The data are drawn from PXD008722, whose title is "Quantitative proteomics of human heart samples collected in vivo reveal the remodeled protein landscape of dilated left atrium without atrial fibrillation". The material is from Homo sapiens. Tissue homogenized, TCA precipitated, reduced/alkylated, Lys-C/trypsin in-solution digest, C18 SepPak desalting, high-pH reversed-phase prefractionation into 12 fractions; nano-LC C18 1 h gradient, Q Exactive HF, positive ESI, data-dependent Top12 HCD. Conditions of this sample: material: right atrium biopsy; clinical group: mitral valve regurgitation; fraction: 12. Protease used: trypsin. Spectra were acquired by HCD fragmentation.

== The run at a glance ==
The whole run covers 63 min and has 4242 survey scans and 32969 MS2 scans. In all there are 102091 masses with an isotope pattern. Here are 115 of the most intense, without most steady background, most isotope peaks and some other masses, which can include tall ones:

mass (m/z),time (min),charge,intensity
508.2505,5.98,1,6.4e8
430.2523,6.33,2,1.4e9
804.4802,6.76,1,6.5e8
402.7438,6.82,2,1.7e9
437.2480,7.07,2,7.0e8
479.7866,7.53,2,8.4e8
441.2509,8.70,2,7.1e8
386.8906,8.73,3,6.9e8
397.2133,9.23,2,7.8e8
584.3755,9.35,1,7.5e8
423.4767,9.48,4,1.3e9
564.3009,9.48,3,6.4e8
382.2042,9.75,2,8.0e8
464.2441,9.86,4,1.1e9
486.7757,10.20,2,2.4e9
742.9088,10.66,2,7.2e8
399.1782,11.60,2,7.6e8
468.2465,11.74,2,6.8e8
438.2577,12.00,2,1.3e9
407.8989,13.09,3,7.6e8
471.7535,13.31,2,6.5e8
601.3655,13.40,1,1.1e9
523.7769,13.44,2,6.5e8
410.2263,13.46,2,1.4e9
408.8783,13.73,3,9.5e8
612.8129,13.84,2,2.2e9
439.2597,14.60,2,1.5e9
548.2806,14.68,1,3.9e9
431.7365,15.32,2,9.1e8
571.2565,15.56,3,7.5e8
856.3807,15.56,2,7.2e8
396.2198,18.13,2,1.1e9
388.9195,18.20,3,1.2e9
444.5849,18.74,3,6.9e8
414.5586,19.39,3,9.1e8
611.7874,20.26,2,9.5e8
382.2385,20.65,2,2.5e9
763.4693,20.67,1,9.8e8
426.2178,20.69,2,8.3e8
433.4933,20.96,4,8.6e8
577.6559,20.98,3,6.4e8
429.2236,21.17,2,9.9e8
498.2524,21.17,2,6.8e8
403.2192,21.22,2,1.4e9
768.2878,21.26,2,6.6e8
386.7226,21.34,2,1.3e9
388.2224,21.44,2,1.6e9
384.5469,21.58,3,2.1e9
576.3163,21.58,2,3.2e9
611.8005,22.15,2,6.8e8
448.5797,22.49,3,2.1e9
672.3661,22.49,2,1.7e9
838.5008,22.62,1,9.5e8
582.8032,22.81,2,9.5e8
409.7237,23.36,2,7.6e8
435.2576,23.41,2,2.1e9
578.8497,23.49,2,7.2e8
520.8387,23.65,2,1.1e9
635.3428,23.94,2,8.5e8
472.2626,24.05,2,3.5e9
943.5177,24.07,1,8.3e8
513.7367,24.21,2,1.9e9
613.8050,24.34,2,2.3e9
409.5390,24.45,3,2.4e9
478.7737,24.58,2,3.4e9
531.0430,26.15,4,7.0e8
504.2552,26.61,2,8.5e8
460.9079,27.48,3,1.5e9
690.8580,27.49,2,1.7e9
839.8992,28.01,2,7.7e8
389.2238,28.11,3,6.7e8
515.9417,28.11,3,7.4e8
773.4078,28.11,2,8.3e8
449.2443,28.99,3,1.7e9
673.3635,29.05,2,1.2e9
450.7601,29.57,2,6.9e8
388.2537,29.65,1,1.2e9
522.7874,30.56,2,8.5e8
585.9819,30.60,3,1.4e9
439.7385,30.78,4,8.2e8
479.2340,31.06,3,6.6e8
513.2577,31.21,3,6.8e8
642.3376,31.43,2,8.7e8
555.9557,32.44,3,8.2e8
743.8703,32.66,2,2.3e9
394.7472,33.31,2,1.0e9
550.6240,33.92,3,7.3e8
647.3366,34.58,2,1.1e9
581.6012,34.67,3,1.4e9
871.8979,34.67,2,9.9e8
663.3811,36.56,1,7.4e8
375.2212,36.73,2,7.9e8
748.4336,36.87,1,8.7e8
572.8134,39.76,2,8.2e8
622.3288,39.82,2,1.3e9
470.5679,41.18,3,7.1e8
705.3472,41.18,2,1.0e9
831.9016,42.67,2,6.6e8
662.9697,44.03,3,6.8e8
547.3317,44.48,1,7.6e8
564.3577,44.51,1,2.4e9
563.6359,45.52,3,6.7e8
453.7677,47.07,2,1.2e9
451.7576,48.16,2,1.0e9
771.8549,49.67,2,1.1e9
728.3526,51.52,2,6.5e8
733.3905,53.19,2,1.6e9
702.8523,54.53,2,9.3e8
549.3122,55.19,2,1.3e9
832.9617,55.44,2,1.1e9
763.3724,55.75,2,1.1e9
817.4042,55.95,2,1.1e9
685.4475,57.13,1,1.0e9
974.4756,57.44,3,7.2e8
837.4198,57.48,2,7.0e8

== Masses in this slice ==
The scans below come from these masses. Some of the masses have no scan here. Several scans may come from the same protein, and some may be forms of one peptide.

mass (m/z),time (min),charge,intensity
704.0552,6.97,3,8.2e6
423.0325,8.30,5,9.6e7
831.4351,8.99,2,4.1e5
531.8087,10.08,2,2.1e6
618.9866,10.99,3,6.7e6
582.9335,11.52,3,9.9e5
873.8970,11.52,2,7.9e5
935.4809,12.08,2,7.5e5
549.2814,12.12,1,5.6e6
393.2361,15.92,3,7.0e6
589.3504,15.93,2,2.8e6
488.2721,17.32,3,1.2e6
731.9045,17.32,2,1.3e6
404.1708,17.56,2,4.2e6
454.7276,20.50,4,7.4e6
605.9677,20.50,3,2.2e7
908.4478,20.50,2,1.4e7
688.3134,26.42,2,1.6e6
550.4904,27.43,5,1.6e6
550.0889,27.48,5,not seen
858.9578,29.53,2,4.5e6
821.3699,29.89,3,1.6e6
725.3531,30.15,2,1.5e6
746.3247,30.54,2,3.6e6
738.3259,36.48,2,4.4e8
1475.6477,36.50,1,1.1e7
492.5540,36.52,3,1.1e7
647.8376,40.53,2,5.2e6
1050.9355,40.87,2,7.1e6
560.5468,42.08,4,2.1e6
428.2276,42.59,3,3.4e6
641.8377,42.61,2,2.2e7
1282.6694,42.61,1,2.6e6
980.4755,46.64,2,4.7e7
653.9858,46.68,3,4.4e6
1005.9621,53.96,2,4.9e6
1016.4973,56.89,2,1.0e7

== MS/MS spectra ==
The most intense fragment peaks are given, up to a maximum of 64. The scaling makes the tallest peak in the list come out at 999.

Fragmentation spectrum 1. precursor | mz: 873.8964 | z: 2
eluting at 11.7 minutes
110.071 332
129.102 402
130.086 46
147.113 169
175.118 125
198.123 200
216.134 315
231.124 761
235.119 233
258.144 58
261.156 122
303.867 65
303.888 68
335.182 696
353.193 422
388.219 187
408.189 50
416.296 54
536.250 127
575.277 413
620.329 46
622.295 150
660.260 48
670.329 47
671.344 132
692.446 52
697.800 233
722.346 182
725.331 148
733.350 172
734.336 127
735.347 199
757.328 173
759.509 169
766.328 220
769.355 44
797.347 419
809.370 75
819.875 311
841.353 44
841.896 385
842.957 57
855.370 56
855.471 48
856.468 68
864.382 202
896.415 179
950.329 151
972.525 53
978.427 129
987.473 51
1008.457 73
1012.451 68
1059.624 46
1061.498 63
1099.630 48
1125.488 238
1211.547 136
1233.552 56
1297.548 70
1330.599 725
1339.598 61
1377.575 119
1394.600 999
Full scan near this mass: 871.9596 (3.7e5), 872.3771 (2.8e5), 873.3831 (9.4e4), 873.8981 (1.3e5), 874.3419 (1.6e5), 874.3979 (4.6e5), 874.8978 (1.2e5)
Peak assignments: 147.11 = y1 +K, 261.16 = y2 +N, 408.19 = y3 +M(ox), 536.25 = y5 +GA, 735.35 = y7 +AQ, 978.43 = y10 +GAD, 1125.49 = y11 +F, 1297.55 = y13 +GD, 1394.60 = y14 +P, 697.80 = y14^2, 766.33 = y15^2 +H, 216.13 = b2 +SK, 353.19 = b3 +H, 622.30 = b6 +PGD, 769.36 = b7 +F, 1012.45 = b10 +GAD, 1211.55 = b12 +AQ, 1339.60 = b14 +GA, 129.10 = y1-18, 130.09 = y1-17, 671.34 = y7-64, 1061.50 = y11-64, 1233.55 = y13-64, 1330.60 = y14-64, 1377.58 = y14-17, 734.34 = y15-64^2, 757.33 = y15-18^2, 198.12 = b2-18, 335.18 = b3-18, 809.37 = b8-17, 841.90 = prec-64^2, 235.12 = internal-HP, 110.07 = imm. H
Interpretation: SKHPGDFGADAQGAM(ox)NK (prob. 99%)

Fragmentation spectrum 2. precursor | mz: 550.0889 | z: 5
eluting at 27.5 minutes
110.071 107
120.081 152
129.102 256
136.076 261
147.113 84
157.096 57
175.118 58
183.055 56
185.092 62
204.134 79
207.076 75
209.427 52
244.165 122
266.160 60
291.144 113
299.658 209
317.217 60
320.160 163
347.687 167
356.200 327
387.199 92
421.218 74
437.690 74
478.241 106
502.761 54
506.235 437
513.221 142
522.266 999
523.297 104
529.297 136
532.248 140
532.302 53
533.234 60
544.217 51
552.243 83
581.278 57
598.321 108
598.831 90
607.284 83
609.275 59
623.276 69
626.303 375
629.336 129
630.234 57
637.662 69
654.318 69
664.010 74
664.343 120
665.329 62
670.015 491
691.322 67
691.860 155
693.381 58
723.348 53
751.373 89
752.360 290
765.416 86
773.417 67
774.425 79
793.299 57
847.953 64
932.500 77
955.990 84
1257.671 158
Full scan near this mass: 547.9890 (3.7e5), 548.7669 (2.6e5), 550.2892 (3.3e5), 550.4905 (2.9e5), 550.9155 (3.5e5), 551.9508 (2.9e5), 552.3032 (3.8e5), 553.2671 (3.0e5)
Peak assignments: 147.11 = y1 +K, 244.17 = y2 +P, 529.30 = y5 +PTS, 932.50 = y9, 523.30 = y10^2 +L, 1257.67 = y12 +PD, 629.34 = y12^2, 693.38 = y13^2 +K, 847.95 = y16^2 +TAH, 955.99 = y18^2 +SE, 637.66 = y18^3, 670.02 = y19^3 +P, 513.22 = b4, 626.30 = b5 +L, 129.10 = y1-18, 157.10 = y3-18^2, 609.28 = b5-17, 478.24 = internal-HKPD, 623.28 = internal-PSETAH, 110.07 = imm. H, 120.08 = imm. F
Interpretation: FNHNLLPSETAHKPDLSSKTPTSPK (prob. 99%)

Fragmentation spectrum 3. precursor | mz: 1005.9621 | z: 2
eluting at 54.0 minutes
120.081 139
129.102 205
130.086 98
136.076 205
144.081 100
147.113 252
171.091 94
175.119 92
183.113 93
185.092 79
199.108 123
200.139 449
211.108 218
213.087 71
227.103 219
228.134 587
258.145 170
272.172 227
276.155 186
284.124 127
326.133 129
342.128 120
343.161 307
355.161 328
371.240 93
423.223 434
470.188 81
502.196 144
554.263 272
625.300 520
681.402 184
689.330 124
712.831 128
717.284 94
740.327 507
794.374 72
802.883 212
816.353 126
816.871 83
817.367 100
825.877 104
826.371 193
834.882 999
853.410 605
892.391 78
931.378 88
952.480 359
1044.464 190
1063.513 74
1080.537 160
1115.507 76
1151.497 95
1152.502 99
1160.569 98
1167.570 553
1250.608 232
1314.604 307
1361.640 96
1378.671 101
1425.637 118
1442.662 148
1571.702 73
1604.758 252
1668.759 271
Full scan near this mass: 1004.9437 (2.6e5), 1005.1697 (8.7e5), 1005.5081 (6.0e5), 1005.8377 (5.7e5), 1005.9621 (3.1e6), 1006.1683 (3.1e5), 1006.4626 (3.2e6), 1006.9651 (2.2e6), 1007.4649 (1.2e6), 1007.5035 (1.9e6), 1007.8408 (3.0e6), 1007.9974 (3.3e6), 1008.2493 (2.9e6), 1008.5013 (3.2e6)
Peak assignments: 147.11 = y1 +K, 276.16 = y2 +E, 423.22 = y3 +F, 554.26 = y4 +M, 625.30 = y5 +A, 740.33 = y6 +D, 853.41 = y7 +L, 952.48 = y8 +V, 1080.54 = y9 +Q, 1167.57 = y10 +S, 1314.60 = y11 +M(ox), 1442.66 = y12 +Q, 1571.70 = y13 +E, 1668.76 = y14 +P, 834.88 = y14^2, 892.39 = y15^2 +D, 228.13 = b2 +NL, 343.16 = b3 +D, 931.38 = b8, 129.10 = y1-18, 130.09 = y1-17, 258.15 = y2-18, 1063.51 = y9-17, 1250.61 = y11-64, 1378.67 = y12-64, 1425.64 = y12-17, 712.83 = y12-18^2, 1604.76 = y14-64, 802.88 = y14-64^2, 825.88 = y14-18^2, 826.37 = y14-17^2, 211.11 = b2-17, 326.13 = b3-17, 200.14 = a2, 185.09 = internal-DP-28, 199.11 = internal-PE-28, 213.09 = internal-DP, 227.10 = internal-PE, 342.13 = internal-DPE, 355.16 = internal-PEQ, 470.19 = internal-DPEQ, 502.20 = internal-PEQM(ox), 717.28 = internal-PEQM(ox)SQ, 120.08 = imm. F
Interpretation: NLDPEQM(ox)SQVLDAMFEK (prob. 99%)

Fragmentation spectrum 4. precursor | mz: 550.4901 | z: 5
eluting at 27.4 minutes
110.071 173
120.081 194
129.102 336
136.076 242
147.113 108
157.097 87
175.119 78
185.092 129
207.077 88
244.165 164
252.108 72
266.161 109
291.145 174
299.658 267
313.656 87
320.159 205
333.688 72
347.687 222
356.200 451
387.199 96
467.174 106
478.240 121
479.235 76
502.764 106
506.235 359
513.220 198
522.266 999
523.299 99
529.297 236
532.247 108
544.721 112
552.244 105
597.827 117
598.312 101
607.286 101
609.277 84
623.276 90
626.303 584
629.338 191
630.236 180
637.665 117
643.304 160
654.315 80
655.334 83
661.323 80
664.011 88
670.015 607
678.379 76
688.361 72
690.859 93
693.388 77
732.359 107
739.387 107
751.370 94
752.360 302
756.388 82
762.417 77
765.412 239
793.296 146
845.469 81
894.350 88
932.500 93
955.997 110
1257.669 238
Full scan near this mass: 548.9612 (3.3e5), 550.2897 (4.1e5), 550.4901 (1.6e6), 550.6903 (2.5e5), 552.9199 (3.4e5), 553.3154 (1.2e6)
Peak assignments: 147.11 = y1 +K, 244.17 = y2 +P, 529.30 = y5 +PTS, 845.47 = y8 +SKT, 932.50 = y9 +S, 523.30 = y10^2 +L, 1257.67 = y12 +PD, 629.34 = y12^2, 693.39 = y13^2 +K, 956.00 = y18^2, 637.67 = y18^3, 670.02 = y19^3 +P, 513.22 = b4, 626.30 = b5 +L, 313.66 = b5^2, 739.39 = b6 +L, 129.10 = y1-18, 157.10 = y3-18^2, 609.28 = b5-17, 598.31 = a5, 478.24 = internal-HKPD, 479.24 = internal-NHNL, 623.28 = internal-PSETAH, 110.07 = imm. H, 120.08 = imm. F
Interpretation: FNHNLLPSETAHKPDLSSKTPTSPK selected as M+2 (prob. 99%)

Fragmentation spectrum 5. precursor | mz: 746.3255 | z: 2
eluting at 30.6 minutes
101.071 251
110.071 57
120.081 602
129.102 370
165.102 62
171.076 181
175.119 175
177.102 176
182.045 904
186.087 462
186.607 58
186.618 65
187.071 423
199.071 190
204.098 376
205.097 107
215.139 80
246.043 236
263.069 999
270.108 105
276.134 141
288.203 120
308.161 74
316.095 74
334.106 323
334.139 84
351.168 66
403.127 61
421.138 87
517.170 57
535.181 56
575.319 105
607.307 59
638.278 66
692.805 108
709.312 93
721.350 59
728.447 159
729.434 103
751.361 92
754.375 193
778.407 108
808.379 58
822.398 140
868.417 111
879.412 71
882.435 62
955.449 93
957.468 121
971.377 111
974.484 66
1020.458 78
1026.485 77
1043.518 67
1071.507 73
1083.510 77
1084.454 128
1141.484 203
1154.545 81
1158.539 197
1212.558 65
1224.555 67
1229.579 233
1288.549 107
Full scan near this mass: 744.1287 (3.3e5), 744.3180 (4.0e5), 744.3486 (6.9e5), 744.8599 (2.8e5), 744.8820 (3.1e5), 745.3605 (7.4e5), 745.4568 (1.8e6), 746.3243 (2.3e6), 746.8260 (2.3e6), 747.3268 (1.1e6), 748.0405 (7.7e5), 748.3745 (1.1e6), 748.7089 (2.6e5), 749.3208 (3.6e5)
Peak assignments: 204.10 = y2 +QG, 351.17 = y3 +F, 778.41 = y7, 971.38 = b8, 1084.45 = b9 +L, 1141.48 = b10 +G, 1288.55 = b11 +F, 186.09 = y2-18, 187.07 = y2-17, 334.14 = y3-17, 101.07 = imm. Q, 120.08 = imm. F
Interpretation: DM(diox)ASNYKELGFQG (prob. 75%)

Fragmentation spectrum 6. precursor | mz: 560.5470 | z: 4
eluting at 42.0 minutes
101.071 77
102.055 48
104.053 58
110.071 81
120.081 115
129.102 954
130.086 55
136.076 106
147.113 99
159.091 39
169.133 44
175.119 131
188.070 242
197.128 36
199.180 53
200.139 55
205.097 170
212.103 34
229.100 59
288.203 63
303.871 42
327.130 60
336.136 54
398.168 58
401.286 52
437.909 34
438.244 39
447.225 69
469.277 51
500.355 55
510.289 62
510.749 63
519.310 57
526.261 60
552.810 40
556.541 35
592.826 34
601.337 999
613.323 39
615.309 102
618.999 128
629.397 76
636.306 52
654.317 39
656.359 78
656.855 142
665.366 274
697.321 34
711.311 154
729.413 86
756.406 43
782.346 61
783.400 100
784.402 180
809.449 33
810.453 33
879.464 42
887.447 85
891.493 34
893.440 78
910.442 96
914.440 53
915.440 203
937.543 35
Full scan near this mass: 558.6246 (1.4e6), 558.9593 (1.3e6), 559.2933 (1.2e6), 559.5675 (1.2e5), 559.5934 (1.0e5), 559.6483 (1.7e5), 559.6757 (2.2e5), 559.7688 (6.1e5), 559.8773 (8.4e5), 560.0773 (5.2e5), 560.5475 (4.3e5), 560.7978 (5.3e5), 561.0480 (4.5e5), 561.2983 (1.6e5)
Peak assignments: 175.12 = y1 +R, 288.20 = y2 +I, 401.29 = y3 +L, 500.36 = y4 +V, 629.40 = y5 +E, 891.49 = y7 +FD, 552.81 = y9^2 +GR, 601.34 = y10^2 +P, 665.37 = y11^2 +Q, 729.41 = y12^2 +K, 510.29 = y13^3 +A, 879.46 = y15^2 +ND, 619.00 = y16^3 +P, 711.31 = b6, 782.35 = b7 +A, 910.44 = b8 +K, 592.83 = y10-17^2, 656.36 = y11-18^2, 656.86 = y11-17^2, 510.75 = b9-18^2, 229.10 = a2, 200.14 = internal-AK, 212.10 = internal-PN, 327.13 = internal-PND, 398.17 = internal-PNDA, 526.26 = internal-PNDAK, 654.32 = internal-PNDAKQ, 101.07 = imm. Q, 102.06 = imm. E, 120.08 = imm. F
Interpretation: C(pyrocam)IKPNDAKQPGRFDEVLIR (prob. 70%)

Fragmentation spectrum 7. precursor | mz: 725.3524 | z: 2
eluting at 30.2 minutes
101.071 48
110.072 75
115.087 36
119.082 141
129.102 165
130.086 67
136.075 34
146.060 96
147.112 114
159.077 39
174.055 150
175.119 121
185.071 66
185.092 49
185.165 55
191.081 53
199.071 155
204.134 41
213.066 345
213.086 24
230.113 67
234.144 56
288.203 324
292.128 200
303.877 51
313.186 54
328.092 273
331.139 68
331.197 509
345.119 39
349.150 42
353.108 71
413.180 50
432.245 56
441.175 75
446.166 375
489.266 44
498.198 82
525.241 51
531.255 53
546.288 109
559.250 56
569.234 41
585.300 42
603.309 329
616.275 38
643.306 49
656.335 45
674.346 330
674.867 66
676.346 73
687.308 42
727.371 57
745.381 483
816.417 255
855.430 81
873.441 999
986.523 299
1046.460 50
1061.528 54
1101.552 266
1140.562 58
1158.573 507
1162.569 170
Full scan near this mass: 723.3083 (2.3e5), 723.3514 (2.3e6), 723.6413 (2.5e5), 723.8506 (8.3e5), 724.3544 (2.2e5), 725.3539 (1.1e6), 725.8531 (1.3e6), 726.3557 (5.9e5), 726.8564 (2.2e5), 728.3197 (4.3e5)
Peak assignments: 147.11 = y1 +K, 234.14 = y2 +S, 331.20 = y3 +P, 432.25 = y4 +T, 489.27 = y5 +G, 546.29 = y6 +G, 603.31 = y7 +G, 674.35 = y8 +A, 745.38 = y9 +A, 816.42 = y10 +A, 873.44 = y11 +G, 986.52 = y12 +L, 1101.55 = y13 +D, 1158.57 = y14 +G, 292.13 = b2 +TW(kyn), 349.15 = b3 +G, 129.10 = y1-18, 130.09 = y1-17, 313.19 = y3-18, 585.30 = y7-18, 656.34 = y8-18, 727.37 = y9-18, 855.43 = y11-18, 1140.56 = y14-18, 331.14 = b3-18, 446.17 = b4-18, 559.25 = b5-18, 616.28 = b6-18, 687.31 = b7-18, 159.08 = internal-GT, 185.09 = internal-PS
Interpretation: TW(kyn)GDLGAAAGGGTPSK (prob. 90%)

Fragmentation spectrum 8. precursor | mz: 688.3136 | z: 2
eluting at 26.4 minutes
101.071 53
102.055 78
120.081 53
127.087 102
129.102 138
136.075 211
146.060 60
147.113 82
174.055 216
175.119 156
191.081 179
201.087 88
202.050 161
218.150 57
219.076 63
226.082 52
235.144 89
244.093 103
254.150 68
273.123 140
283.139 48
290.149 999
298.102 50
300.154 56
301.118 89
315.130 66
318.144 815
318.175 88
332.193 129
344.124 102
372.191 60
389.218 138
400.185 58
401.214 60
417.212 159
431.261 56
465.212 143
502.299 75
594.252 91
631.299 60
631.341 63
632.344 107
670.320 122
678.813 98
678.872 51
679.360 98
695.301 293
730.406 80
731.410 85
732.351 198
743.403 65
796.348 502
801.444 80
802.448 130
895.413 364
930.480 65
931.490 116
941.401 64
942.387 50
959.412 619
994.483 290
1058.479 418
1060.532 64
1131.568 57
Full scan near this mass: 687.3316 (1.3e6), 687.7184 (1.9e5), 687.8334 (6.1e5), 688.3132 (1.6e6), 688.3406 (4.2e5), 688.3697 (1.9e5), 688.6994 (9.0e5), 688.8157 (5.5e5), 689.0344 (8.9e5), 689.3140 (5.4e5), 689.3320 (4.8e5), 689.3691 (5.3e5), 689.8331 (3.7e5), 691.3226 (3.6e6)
Peak assignments: 147.11 = y1 +K, 318.18 = y3 +NG, 465.21 = y4 +M(ox), 594.25 = y5 +E, 695.30 = y6 +T, 796.35 = y7 +T, 959.41 = y8 +Y, 1058.48 = y9 +V, 318.14 = b2 +W(diox)V, 417.21 = b3 +V, 129.10 = y1-18, 401.21 = y4-64, 631.30 = y6-64, 732.35 = y7-64, 895.41 = y8-64, 941.40 = y8-18, 942.39 = y8-17, 994.48 = y9-64, 191.08 = a1, 290.15 = a2, 389.22 = a3, 102.06 = imm. E, 136.08 = imm. Y
Interpretation: W(diox)VVYTTEM(ox)NGK (prob. 90%)

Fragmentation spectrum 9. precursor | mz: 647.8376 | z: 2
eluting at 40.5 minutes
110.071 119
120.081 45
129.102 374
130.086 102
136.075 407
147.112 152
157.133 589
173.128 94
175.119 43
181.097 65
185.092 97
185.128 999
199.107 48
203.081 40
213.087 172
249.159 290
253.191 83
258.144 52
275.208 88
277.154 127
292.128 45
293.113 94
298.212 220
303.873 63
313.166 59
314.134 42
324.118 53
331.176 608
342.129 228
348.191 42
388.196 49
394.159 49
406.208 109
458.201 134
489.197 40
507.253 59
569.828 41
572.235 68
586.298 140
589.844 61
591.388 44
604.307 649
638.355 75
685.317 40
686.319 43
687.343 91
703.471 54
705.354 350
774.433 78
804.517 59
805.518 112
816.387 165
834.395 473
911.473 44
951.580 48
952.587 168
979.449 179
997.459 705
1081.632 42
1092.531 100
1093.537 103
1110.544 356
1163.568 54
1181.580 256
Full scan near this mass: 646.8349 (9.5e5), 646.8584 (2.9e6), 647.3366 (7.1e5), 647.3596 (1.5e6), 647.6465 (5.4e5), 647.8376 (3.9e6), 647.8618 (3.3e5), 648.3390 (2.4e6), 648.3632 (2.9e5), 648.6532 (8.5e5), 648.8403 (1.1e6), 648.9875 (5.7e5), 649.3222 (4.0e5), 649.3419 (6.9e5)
Peak assignments: 147.11 = y1 +K, 406.21 = y3 +GW(ox), 507.25 = y4 +T, 604.31 = y5 +P, 705.35 = y6 +T, 834.40 = y7 +E, 997.46 = y8 +Y, 1110.54 = y9 +L, 1181.58 = y10 +A, 185.13 = b2 +IA, 298.21 = b3 +L, 129.10 = y1-18, 130.09 = y1-17, 331.18 = y2-18, 388.20 = y3-18, 586.30 = y5-18, 687.34 = y6-18, 816.39 = y7-18, 979.45 = y8-18, 1092.53 = y9-18, 1163.57 = y10-18, 157.13 = a2, 181.10 = internal-TP-18, 199.11 = internal-TP, 249.16 = internal-LY-28, 277.15 = internal-LY, 293.11 = internal-YE, 348.19 = internal-ALY, 394.16 = internal-YET, 458.20 = internal-PTGW(ox), 136.08 = imm. Y, 1093.54 = y9-18+i
Interpretation: IALYETPTGW(ox)K (prob. 75%)

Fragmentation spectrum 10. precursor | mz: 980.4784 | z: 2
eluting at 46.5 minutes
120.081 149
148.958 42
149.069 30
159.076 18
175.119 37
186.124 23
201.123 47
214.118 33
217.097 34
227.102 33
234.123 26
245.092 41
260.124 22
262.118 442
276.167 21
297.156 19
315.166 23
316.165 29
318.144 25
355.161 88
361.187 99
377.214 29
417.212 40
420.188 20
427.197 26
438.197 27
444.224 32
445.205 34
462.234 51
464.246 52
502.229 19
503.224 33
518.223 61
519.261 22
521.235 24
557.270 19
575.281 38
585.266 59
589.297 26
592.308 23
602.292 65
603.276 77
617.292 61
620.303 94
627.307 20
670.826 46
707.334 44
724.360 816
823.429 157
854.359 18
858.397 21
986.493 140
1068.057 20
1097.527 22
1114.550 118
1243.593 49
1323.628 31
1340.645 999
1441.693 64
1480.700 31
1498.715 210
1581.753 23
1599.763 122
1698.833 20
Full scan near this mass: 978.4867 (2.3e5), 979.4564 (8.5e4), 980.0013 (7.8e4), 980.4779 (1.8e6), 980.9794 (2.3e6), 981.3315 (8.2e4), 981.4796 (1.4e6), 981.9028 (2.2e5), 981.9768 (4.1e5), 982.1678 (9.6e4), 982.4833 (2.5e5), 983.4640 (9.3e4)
Peak assignments: 175.12 = y1 +R, 276.17 = y2 +T, 377.21 = y3 +T, 464.25 = y4 +S, 627.31 = y5 +Y, 724.36 = y6 +P, 823.43 = y7 +V, 986.49 = y8 +Y, 1114.55 = y9 +Q, 1243.59 = y10 +E, 1340.65 = y11 +P, 670.83 = y11^2, 1441.69 = y12 +T, 1498.72 = y13 +G, 1599.76 = y14 +T, 1698.83 = y15 +V, 262.12 = b2 +FN, 361.19 = b3 +V, 462.23 = b4 +T, 620.30 = b6 +GT, 707.33 = y6-17, 1097.53 = y9-17, 1323.63 = y11-17, 1480.70 = y13-18, 1581.75 = y14-18, 245.09 = b2-17, 444.22 = b4-18, 445.21 = b4-17, 502.23 = b5-17, 602.29 = b6-18, 603.28 = b6-17, 234.12 = a2, 592.31 = a6, 159.08 = internal-TG, 186.12 = internal-NV-28, 201.12 = internal-VT, 214.12 = internal-NV, 227.10 = internal-PE, 260.12 = internal-TGT, 297.16 = internal-NVT-18, 315.17 = internal-NVT, 355.16 = internal-PEQ, 518.22 = internal-PEQY, 617.29 = internal-PEQYV, 120.08 = imm. F
Interpretation: FNVTGTPEQYVPYSTTR (prob. 99%)

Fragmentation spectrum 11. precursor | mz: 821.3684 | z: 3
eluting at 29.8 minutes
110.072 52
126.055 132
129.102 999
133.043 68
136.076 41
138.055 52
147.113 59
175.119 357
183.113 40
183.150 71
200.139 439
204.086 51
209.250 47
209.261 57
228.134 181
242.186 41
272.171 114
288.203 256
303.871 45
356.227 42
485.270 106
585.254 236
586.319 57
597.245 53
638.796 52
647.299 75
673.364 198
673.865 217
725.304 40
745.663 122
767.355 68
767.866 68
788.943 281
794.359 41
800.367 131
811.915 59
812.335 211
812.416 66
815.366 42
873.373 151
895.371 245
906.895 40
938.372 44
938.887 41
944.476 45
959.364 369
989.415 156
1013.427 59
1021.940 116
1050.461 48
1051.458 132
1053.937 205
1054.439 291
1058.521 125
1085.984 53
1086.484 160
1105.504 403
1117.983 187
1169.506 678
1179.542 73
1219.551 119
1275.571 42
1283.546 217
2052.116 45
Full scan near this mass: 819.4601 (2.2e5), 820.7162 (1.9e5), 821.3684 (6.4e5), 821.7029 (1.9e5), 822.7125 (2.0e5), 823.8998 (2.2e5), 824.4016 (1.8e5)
Peak assignments: 175.12 = y1 +R, 597.25 = y4 +C(cam)FD, 725.30 = y5 +Q, 812.34 = y6 +S, 959.36 = y7 +M(ox), 1169.51 = y9 +PI, 585.25 = y9^2, 1283.55 = y10 +N, 873.37 = y14^2, 938.89 = y15^2 +M, 989.42 = y16^2 +T, 1053.94 = y17^2 +E, 1117.98 = y18^2 +K, 745.66 = y18^3, 228.13 = b2 +NL, 356.23 = b3 +K, 485.27 = b4 +E, 586.32 = b5 +T, 1051.46 = b9, 1179.54 = b10 +K, 647.30 = b11^2 +N, 895.37 = y7-64, 1054.44 = y8-18, 1105.50 = y9-64, 1219.55 = y10-64, 906.90 = y15-64^2, 1021.94 = y17-64^2, 1085.98 = y18-64^2, 1275.57 = b11-18, 200.14 = a2, 815.37 = prec-18^3, 242.19 = internal-LK, 133.04 = imm. C(cam)
Interpretation: NLKETMC(cam)SSKNPIM(ox)SQC(cam)FDR (prob. 99%)

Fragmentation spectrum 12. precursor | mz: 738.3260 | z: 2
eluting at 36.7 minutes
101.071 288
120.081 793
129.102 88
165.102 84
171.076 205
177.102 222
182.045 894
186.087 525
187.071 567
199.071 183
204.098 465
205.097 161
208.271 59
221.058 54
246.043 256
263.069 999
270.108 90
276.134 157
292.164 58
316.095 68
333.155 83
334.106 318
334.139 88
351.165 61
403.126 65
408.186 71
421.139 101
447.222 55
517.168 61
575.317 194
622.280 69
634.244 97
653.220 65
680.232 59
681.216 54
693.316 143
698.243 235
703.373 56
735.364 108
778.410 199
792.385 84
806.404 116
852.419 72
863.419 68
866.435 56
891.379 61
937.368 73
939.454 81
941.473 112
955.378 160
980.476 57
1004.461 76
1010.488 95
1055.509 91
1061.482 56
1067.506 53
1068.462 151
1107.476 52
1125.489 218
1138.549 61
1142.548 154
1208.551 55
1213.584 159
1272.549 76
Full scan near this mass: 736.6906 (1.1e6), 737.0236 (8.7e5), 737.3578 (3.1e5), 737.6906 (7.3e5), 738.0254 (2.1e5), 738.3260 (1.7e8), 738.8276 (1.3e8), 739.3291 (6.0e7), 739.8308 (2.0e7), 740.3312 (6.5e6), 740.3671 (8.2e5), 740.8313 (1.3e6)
Peak assignments: 204.10 = y2 +QG, 351.17 = y3 +F, 408.19 = y4 +G, 778.41 = y7 +KEL, 941.47 = y8 +Y, 1055.51 = y9 +N, 1142.55 = y10 +S, 1213.58 = y11 +A, 263.07 = b2 +DM(ox), 334.11 = b3 +A, 421.14 = b4 +S, 698.24 = b6 +NY, 955.38 = b8 +KE, 1068.46 = b9 +L, 1125.49 = b10 +G, 1272.55 = b11 +F, 186.09 = y2-18, 187.07 = y2-17, 333.16 = y3-18, 334.14 = y3-17, 199.07 = b2-64, 270.11 = b3-64, 316.10 = b3-18, 403.13 = b4-18, 517.17 = b5-18, 634.24 = b6-64, 680.23 = b6-18, 681.22 = b6-17, 891.38 = b8-64, 937.37 = b8-18, 1004.46 = b9-64, 1061.48 = b10-64, 1107.48 = b10-18, 1208.55 = b11-64, 177.10 = internal-GF-28, 205.10 = internal-GF, 276.13 = internal-FQ, 292.16 = internal-YK, 447.22 = internal-ELGF, 101.07 = imm. Q, 120.08 = imm. F
Interpretation: DM(ox)ASNYKELGFQG (prob. 99%)

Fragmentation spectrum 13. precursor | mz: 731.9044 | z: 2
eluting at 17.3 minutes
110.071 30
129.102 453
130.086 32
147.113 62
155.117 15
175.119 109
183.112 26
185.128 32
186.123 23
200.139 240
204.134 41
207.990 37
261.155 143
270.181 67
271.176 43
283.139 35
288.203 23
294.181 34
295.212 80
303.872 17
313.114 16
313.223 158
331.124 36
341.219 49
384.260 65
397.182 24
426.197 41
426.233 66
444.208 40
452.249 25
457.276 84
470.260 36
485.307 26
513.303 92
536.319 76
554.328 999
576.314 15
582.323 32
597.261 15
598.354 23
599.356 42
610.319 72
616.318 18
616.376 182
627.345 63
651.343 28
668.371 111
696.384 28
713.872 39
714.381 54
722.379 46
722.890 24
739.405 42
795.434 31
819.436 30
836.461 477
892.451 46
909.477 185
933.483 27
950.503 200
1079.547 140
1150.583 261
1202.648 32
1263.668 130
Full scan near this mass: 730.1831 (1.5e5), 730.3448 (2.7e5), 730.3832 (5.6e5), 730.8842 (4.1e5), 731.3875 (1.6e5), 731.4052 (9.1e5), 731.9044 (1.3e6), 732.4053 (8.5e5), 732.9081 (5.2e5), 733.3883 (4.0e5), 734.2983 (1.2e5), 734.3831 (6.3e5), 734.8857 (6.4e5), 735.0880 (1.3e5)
Peak assignments: 147.11 = y1 +K, 204.13 = y2 +G, 261.16 = y3 +G, 457.28 = y5 +PV, 554.33 = y6 +P, 668.37 = y7 +N, 739.41 = y8 +A, 836.46 = y9 +P, 950.50 = y10 +N, 1079.55 = y11 +E, 1150.58 = y12 +A, 1263.67 = y13 +I, 696.38 = y14^2 +K, 200.14 = b2 +AK, 313.22 = b3 +I, 384.26 = b4 +A, 513.30 = b5 +E, 627.35 = b6 +N, 795.43 = b8 +PA, 909.48 = b9 +N, 1202.65 = b12 +PPV, 129.10 = y1-18, 130.09 = y1-17, 186.12 = y2-18, 651.34 = y7-17, 722.38 = y8-17, 819.44 = y9-17, 933.48 = y10-17, 183.11 = b2-17, 295.21 = b3-18, 610.32 = b6-17, 892.45 = b9-17, 485.31 = a5, 185.13 = internal-IA, 283.14 = internal-NPA, 294.18 = internal-PPV, 397.18 = internal-NPAN, 576.31 = internal-PANPPV
Interpretation: AKIAENPANPPVGGK (prob. 99%)

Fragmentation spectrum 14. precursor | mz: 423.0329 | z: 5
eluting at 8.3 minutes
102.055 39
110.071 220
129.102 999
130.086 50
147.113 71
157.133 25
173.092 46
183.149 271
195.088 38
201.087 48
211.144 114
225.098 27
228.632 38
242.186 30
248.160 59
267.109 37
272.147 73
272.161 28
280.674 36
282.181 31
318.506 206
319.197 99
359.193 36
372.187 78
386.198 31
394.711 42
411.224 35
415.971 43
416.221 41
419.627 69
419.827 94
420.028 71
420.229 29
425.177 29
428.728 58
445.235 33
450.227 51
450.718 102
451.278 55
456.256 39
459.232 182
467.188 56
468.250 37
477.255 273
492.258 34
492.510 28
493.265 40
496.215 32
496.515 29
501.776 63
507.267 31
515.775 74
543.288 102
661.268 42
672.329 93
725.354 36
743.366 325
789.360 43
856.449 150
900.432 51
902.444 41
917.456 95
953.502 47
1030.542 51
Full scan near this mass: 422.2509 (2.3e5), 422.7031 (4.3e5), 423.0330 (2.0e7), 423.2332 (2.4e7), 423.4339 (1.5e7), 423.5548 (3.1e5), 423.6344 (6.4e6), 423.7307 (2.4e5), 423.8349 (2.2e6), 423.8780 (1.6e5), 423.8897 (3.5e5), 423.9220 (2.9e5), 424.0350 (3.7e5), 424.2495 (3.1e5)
Peak assignments: 147.11 = y1 +K, 248.16 = y2 +T, 319.20 = y3 +A, 456.26 = y4 +H, 228.63 = y4^2, 543.29 = y5 +S, 272.15 = y5^2, 672.33 = y6 +Q(deam), 743.37 = y7 +A, 372.19 = y7^2, 856.45 = y8 +L, 428.73 = y8^2, 953.50 = y9 +P, 477.26 = y9^2, 318.51 = y9^3, 129.10 = b2^2 +KK, 451.28 = b4 +GH, 359.19 = b6^2 +HE, 394.71 = b7^2 +A, 917.46 = b8 +E, 459.23 = b8^2, 1030.54 = b9 +I, 515.78 = b9^2, 130.09 = y1-17, 725.35 = y7-18, 468.25 = y9-18^2, 386.20 = b7-17^2, 900.43 = b8-17, 450.23 = b8-18^2, 450.72 = b8-17^2, 419.63 = prec-17^5, 173.09 = internal-AT, 183.15 = internal-PL-28, 195.09 = internal-GH, 201.09 = internal-EA, 211.14 = internal-PL, 225.10 = internal-SH, 242.19 = internal-IK, 267.11 = internal-HE, 282.18 = internal-PLA, 411.22 = internal-PLAQ(deam), 425.18 = internal-AQ(deam)SH, 467.19 = internal-HEAE, 102.06 = imm. E, 110.07 = imm. H, 419.83 = prec-17^5+i, 420.03 = prec-17^5+2i, 420.23 = prec-17^5+3i
Interpretation: KKGHHEAEIKPLAQ(deam)SHATK (prob. 50%) / KKGHHEAELKPLAQ(deam)SHATK (prob. 50%)
The I/L forms fit the peaks equally well.

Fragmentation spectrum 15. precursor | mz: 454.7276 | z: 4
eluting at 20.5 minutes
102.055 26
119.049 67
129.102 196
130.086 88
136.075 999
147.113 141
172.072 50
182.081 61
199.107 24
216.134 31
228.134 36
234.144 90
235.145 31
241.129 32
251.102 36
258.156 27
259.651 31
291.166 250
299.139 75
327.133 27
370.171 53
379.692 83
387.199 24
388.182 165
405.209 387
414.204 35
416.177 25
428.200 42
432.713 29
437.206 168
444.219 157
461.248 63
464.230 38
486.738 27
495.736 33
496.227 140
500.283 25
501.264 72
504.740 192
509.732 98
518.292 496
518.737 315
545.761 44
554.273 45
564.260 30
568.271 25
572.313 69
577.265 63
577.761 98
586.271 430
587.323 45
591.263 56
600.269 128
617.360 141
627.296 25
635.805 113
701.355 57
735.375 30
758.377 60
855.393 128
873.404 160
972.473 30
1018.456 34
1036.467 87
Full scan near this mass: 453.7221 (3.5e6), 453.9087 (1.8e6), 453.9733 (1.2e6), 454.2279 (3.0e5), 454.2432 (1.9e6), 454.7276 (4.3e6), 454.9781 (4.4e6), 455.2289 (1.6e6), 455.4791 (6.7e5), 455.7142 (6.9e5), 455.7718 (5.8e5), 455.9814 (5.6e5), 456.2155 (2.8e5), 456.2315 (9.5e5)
Peak assignments: 147.11 = y1 +K, 234.14 = y2 +S, 291.17 = y3 +G, 405.21 = y4 +N, 518.29 = y5 +L, 259.65 = y5^2, 617.36 = y6 +V, 258.16 = b2 +TR, 444.22 = b4 +AD, 572.31 = b5 +K, 701.36 = b6 +E, 758.38 = b7 +G, 379.69 = b7^2, 873.40 = b8 +D, 437.21 = b8^2, 1036.47 = b9 +Y, 518.74 = b9^2, 600.27 = b10^2 +Y, 129.10 = y1-18, 130.09 = y1-17, 216.13 = y2-18, 387.20 = y4-18, 388.18 = y4-17, 500.28 = y5-18, 501.26 = y5-17, 241.13 = b2-17, 855.39 = b8-18, 428.20 = b8-18^2, 1018.46 = b9-18, 509.73 = b9-18^2, 591.26 = b10-18^2, 172.07 = internal-NG, 228.13 = internal-LN, 299.14 = internal-YY-28, 327.13 = internal-YY, 102.06 = imm. E, 136.08 = imm. Y
Interpretation: TRADKEGDYYVLNGSK (prob. 99%)

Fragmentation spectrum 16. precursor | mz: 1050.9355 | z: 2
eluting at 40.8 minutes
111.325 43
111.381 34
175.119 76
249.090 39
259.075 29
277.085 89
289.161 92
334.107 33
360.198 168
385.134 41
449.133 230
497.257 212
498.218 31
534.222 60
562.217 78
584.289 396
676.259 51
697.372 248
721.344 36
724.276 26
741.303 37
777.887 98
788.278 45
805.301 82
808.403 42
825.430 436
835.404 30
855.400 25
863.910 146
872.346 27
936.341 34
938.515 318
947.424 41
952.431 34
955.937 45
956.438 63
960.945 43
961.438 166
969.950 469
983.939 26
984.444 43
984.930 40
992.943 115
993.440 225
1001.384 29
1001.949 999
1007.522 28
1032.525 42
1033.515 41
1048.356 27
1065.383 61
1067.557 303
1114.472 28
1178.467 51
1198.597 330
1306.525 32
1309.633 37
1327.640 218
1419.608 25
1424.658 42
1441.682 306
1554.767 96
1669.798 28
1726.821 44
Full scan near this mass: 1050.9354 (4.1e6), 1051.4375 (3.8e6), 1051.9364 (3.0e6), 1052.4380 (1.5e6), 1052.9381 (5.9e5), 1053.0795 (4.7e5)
Peak assignments: no assignments
Interpretation: not identified

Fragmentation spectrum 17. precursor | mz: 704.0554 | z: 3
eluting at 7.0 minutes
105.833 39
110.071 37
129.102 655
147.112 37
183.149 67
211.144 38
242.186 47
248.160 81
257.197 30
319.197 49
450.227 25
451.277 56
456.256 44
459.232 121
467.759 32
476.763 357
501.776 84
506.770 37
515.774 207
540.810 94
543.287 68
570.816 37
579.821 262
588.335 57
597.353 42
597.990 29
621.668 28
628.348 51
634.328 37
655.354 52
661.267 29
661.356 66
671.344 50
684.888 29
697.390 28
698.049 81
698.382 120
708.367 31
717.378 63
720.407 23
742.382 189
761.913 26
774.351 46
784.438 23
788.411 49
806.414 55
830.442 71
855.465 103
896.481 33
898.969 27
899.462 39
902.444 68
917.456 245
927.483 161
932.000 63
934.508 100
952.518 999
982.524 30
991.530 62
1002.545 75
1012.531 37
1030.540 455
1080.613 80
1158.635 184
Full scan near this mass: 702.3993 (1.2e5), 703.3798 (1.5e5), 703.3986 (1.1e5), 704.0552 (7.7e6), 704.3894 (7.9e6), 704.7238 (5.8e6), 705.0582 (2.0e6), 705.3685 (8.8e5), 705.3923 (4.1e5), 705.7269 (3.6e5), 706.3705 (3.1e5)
Peak assignments: 147.11 = y1 +K, 248.16 = y2 +T, 319.20 = y3 +A, 456.26 = y4 +H, 543.29 = y5 +S, 671.34 = y6 +Q, 742.38 = y7 +A, 855.47 = y8 +L, 952.52 = y9 +P, 476.76 = y9^2, 1080.61 = y10 +K, 540.81 = y10^2, 597.35 = y11^2 +I, 697.39 = y13^2 +AE, 761.91 = y14^2 +E, 830.44 = y15^2 +H, 898.97 = y16^2 +H, 927.48 = y17^2 +G, 991.53 = y18^2 +K, 661.36 = y18^3, 257.20 = b2 +KK, 129.10 = b2^2, 451.28 = b4 +GH, 588.34 = b5 +H, 717.38 = b6 +E, 788.41 = b7 +A, 917.46 = b8 +E, 459.23 = b8^2, 1030.54 = b9 +I, 515.77 = b9^2, 1158.64 = b10 +K, 579.82 = b10^2, 628.35 = b11^2 +P, 684.89 = b12^2 +L, 720.41 = b13^2 +A, 784.44 = b14^2 +Q, 896.48 = b16^2 +SH, 932.00 = b17^2 +A, 982.52 = b18^2 +T, 934.51 = y9-18, 467.76 = y9-18^2, 450.23 = b8-18^2, 1012.53 = b9-18, 506.77 = b9-18^2, 570.82 = b10-18^2, 1002.55 = a9, 698.05 = prec-18^3, 698.38 = prec-17^3, 183.15 = internal-PL-28, 211.14 = internal-PL, 242.19 = internal-IK, 634.33 = internal-PLAQSH, 110.07 = imm. H
Interpretation: KKGHHEAEIKPLAQSHATK (prob. 60%) / KKGHHEAELKPLAQSHATK (prob. 40%)
The I/L forms fit the peaks equally well.

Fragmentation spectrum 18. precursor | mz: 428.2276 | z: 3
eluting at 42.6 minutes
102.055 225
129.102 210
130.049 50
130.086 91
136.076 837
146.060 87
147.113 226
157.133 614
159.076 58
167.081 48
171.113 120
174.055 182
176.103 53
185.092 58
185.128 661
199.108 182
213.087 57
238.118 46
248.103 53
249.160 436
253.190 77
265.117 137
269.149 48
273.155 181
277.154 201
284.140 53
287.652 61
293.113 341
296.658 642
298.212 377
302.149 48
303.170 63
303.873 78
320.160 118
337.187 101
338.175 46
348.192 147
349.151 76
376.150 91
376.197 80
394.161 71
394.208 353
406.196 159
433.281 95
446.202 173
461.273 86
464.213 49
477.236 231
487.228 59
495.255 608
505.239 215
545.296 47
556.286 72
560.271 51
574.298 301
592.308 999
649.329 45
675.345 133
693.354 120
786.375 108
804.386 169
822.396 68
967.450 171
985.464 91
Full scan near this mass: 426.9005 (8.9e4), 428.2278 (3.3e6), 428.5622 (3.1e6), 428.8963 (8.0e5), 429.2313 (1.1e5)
Peak assignments: 147.11 = y1 +K, 337.19 = y2 +W(kyn), 394.21 = y3 +G, 495.26 = y4 +T, 592.31 = y5 +P, 296.66 = y5^2, 693.35 = y6 +T, 822.40 = y7 +E, 985.46 = y8 +Y, 185.13 = b2 +IA, 298.21 = b3 +L, 461.27 = b4 +Y, 129.10 = y1-18, 130.09 = y1-17, 320.16 = y2-17, 376.20 = y3-18, 574.30 = y5-18, 287.65 = y5-18^2, 675.35 = y6-18, 338.18 = y6-18^2, 804.39 = y7-18, 967.45 = y8-18, 157.13 = a2, 433.28 = a4, 159.08 = internal-TG, 171.11 = internal-TP-28, 199.11 = internal-TP, 248.10 = internal-GW(kyn), 249.16 = internal-LY-28, 265.12 = internal-YE-28, 277.15 = internal-LY, 293.11 = internal-YE, 348.19 = internal-ALY, 349.15 = internal-TGW(kyn), 376.15 = internal-YET-18, 394.16 = internal-YET, 406.20 = internal-LYE, 446.20 = internal-PTGW(kyn), 477.24 = internal-ALYE, 102.06 = imm. E, 136.08 = imm. Y
Interpretation: IALYETPTGW(kyn)K (prob. 90%)

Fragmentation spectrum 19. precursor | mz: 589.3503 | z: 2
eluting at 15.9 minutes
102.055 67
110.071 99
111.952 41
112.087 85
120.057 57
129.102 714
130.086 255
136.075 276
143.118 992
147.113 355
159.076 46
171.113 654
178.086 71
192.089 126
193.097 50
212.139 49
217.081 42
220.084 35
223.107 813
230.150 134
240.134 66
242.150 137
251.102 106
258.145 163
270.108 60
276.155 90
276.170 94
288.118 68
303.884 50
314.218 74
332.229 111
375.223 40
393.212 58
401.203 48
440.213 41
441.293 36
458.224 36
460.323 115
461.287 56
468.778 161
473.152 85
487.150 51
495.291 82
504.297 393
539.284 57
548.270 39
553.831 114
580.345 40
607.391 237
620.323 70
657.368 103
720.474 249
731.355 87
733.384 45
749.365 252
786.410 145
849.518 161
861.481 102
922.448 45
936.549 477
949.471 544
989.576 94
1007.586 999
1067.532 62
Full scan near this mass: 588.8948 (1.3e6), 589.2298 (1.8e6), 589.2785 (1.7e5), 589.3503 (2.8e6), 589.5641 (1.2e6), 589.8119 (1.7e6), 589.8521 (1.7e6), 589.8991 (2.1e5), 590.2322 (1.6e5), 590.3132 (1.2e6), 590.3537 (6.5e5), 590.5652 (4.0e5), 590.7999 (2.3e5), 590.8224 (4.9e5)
Peak assignments: 147.11 = y1 +K, 332.23 = y3 +GK, 460.32 = y4 +K, 607.39 = y5 +F, 720.47 = y6 +I, 849.52 = y7 +E, 936.55 = y8 +S, 468.78 = y8^2, 1007.59 = y9 +A, 504.30 = y9^2, 553.83 = y10^2 +V, 171.11 = b2 +AV, 242.15 = b3 +A, 458.22 = b5 +SE, 129.10 = y1-18, 130.09 = y1-17, 314.22 = y3-18, 989.58 = y9-18, 495.29 = y9-18^2, 440.21 = b5-18, 143.12 = a2, 580.35 = prec-18^2, 159.08 = internal-AS, 217.08 = internal-SE, 240.13 = internal-VAS-18, 258.15 = internal-VAS, 270.11 = internal-ASE-18, 276.17 = internal-FK, 288.12 = internal-ASE, 401.20 = internal-ASEI, 461.29 = internal-FKGK, 102.06 = imm. E
Interpretation: AVASEIFKGKK (prob. 99%)

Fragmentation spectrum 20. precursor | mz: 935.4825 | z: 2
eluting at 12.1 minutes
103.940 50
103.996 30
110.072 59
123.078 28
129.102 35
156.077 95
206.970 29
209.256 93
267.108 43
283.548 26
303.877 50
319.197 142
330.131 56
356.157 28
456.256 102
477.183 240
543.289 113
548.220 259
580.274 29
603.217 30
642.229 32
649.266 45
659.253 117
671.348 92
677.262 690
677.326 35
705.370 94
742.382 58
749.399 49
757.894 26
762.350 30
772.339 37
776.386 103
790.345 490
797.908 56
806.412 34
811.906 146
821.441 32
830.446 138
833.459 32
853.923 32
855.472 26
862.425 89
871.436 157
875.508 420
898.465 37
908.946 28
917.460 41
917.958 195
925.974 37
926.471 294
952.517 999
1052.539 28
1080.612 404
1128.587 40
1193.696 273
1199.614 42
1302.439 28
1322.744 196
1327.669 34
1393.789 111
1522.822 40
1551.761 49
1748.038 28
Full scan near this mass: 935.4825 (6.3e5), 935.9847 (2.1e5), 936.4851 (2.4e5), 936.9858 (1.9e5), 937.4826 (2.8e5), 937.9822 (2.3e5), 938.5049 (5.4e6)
Peak assignments: 319.20 = y3 +ATK, 456.26 = y4 +H, 543.29 = y5 +S, 671.35 = y6 +Q, 742.38 = y7 +A, 855.47 = y8 +L, 952.52 = y9 +P, 1080.61 = y10 +K, 1193.70 = y11 +I, 1322.74 = y12 +E, 1393.79 = y13 +A, 1522.82 = y14 +E, 830.45 = y15^2 +H, 477.18 = b4, 548.22 = b5 +A, 677.26 = b6 +E, 790.35 = b7 +I, 1128.59 = b10 +KPL, 1199.61 = b11 +A, 1327.67 = b12 +Q, 1551.76 = b14 +SH, 776.39 = b14^2, 811.91 = b15^2 +A, 862.43 = b16^2 +T, 129.10 = y1-18, 821.44 = y15-18^2, 898.47 = y16-17^2, 330.13 = b3-18, 659.25 = b6-18, 772.34 = b7-18, 853.92 = b16-17^2, 649.27 = a6, 762.35 = a7, 926.47 = prec-18^2, 267.11 = internal-HE, 110.07 = imm. H
Interpretation: GH(ox)HEAEIKPLAQSHATK (prob. 35%) / GH(ox)HEAELKPLAQSHATK (prob. 35%)
The I/L forms fit the peaks equally well.

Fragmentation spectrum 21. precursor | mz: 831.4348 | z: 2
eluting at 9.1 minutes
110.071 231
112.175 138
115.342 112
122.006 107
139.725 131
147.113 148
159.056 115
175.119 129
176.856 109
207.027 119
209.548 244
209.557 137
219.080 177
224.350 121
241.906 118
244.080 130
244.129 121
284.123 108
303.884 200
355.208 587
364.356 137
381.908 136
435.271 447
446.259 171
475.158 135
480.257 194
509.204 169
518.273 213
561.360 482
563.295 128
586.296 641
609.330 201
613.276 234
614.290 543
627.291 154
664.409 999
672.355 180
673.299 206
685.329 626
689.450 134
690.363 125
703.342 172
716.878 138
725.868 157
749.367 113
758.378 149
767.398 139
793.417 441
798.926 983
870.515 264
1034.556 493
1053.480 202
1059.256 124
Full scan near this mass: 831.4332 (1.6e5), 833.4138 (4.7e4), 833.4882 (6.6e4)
Peak assignments: 147.11 = y1 +K, 446.26 = y4 +LAD, 672.36 = y6 +PE, 1034.56 = y9 +PKH, 244.13 = b2 +KD, 480.26 = b4 +VH, 627.29 = b5 +M(ox), 563.30 = b5-64, 749.37 = b13-17^2, 798.93 = prec-64^2, 110.07 = imm. H
Interpretation: KDVHM(ox)PKHPELADK selected as M+1 (prob. 50%)

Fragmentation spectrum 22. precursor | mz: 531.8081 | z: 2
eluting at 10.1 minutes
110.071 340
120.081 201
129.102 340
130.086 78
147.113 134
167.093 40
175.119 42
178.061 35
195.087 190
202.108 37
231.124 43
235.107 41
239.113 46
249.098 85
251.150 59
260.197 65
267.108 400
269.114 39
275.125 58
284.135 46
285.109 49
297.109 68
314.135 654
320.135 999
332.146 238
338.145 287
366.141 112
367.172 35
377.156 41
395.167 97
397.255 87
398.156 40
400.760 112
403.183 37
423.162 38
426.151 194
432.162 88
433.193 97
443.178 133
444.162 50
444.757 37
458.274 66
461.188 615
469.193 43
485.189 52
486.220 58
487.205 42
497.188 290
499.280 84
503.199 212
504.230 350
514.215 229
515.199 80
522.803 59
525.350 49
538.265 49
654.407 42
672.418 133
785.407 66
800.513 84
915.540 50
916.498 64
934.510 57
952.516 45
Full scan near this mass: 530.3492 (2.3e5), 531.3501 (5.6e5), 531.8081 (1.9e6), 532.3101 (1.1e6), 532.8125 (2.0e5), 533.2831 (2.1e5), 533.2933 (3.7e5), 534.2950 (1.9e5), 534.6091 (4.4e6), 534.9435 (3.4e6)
Peak assignments: 147.11 = y1 +K, 260.20 = y2 +L, 397.26 = y3 +H, 525.35 = y4 +K, 672.42 = y5 +F, 800.51 = y6 +K, 400.76 = y6^2, 915.54 = y7 +D, 458.27 = y7^2, 538.27 = b4, 916.50 = b7 +KHL, 129.10 = y1-18, 130.09 = y1-17, 785.41 = b6-18, 235.11 = a2, 522.80 = prec-18^2, 110.07 = imm. H, 120.08 = imm. F
Interpretation: FDKFKHLK (prob. 99%)

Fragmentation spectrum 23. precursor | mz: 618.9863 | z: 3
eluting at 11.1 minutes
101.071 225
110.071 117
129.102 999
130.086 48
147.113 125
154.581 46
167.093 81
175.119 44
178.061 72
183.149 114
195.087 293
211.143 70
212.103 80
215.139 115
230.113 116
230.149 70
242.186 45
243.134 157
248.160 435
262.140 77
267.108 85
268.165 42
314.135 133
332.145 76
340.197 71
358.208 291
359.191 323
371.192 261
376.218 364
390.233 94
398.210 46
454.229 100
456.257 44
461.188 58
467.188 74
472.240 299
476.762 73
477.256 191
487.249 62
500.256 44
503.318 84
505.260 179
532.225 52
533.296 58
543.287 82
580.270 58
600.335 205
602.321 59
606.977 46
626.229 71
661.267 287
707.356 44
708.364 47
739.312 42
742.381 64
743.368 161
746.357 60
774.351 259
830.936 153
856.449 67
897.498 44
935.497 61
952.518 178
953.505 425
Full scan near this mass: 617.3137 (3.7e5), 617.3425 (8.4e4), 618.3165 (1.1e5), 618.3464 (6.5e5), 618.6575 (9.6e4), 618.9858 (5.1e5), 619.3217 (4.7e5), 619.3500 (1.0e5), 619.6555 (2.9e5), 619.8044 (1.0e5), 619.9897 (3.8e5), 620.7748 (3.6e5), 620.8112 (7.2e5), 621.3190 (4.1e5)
Peak assignments: 147.11 = y1 +K, 248.16 = y2 +T, 456.26 = y4 +HA, 543.29 = y5 +S, 743.37 = y7 +AQ(deam), 856.45 = y8 +L, 953.51 = y9 +P, 477.26 = y9^2, 830.94 = y15^2, 195.09 = b2 +GH, 332.15 = b3 +H, 461.19 = b4 +E, 532.23 = b5 +A, 661.27 = b6 +E, 774.35 = b7 +I, 500.26 = b9^2 +KP, 129.10 = y1-18, 130.09 = y1-17, 230.15 = y2-18, 935.50 = y9-18, 314.14 = b3-18, 167.09 = a2, 746.36 = a7, 467.19 = internal-HEAE, 110.07 = imm. H
Interpretation: GHHEAEIKPLAQ(deam)SHATK (prob. 50%) / GHHEAELKPLAQ(deam)SHATK (prob. 50%)
The I/L forms fit the peaks equally well.

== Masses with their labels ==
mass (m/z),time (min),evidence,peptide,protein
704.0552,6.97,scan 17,KKGHHEAEIKPLAQSHATK (I or L uncertain),MB
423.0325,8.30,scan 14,KKGHHEAEIKPLAQ(deam)SHATK (I or L uncertain),MB
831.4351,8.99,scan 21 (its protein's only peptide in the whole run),KDVHM(ox)PKHPELADK selected as M+1 (only a guess),"RPS10P5 (or a close relative), if the peptide is right (rests on one peptide)"
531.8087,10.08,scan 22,FDKFKHLK,MB
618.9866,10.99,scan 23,GHHEAEIKPLAQ(deam)SHATK (I or L uncertain),MB
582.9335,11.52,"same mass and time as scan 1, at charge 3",SKHPGDFGADAQGAM(ox)NK,MB
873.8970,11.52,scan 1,SKHPGDFGADAQGAM(ox)NK,MB
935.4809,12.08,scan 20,GH(ox)HEAEIKPLAQSHATK (only a guess),"MB, if the peptide is right"
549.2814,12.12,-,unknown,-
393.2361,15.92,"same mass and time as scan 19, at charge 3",AVASEIFKGKK,MYO1C
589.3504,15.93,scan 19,AVASEIFKGKK,MYO1C
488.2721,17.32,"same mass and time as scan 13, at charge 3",AKIAENPANPPVGGK,WASHC2A (or a close relative)
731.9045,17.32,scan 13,AKIAENPANPPVGGK,WASHC2A (or a close relative)
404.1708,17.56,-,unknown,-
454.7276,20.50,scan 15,TRADKEGDYYVLNGSK,ACADSB
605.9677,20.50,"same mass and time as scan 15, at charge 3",TRADKEGDYYVLNGSK,ACADSB
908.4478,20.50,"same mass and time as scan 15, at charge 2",TRADKEGDYYVLNGSK,ACADSB
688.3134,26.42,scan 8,W(diox)VVYTTEM(ox)NGK,NDUFA12
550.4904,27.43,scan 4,FNHNLLPSETAHKPDLSSKTPTSPK selected as M+2,TJP1
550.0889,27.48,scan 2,FNHNLLPSETAHKPDLSSKTPTSPK,TJP1
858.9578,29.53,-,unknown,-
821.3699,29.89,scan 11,NLKETMC(cam)SSKNPIM(ox)SQC(cam)FDR,MYO1C
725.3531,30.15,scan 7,TW(kyn)GDLGAAAGGGTPSK,PRKAR2B
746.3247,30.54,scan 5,DM(diox)ASNYKELGFQG (uncertain),"MB, if the peptide is right"
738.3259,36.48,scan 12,DM(ox)ASNYKELGFQG,MB
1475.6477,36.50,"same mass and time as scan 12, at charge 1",DM(ox)ASNYKELGFQG,MB
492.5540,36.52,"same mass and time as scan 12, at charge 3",DM(ox)ASNYKELGFQG,MB
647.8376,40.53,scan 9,IALYETPTGW(ox)K (uncertain),"PGM1, if the peptide is right"
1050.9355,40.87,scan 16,unknown,-
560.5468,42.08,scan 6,C(pyrocam)IKPNDAKQPGRFDEVLIR (uncertain),"MYO1C, if the peptide is right"
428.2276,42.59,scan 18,IALYETPTGW(kyn)K,PGM1
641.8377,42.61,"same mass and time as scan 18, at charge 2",IALYETPTGW(kyn)K,PGM1
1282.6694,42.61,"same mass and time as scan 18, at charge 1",IALYETPTGW(kyn)K,PGM1
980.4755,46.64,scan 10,FNVTGTPEQYVPYSTTR,NDUFA12
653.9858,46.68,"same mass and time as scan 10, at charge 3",FNVTGTPEQYVPYSTTR,NDUFA12
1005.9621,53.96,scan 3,NLDPEQM(ox)SQVLDAMFEK,PRKAR2B
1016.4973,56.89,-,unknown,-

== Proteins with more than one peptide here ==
- Scans 1, 12, 14, 17, 22 and 23: 5 peptides of Myoglobin (MB, P02144). These scans cover residues 44-51, 79-97, 118-134 and 142-154 of its 154 residues. Scans 5 and 20 may belong here too.
- Scans 3 and 7: 2 peptides of cAMP-dependent protein kinase type II-beta regulatory subunit (PRKAR2B, P31323). These scans cover residues 57-72 and 157-173 of its 418 residues.
- Scans 8 and 10: 2 peptides of NADH dehydrogenase [ubiquinone] 1 alpha subcomplex subunit 12 (NDUFA12, Q9UI09). These scans cover residues 61-71 and 115-131 of its 145 residues.
- Scans 11 and 19: 2 peptides of Unconventional myosin-Ic (MYO1C, O00159). These scans cover residues 569-588 and 875-885 of its 1063 residues. Scan 6 may belong here too.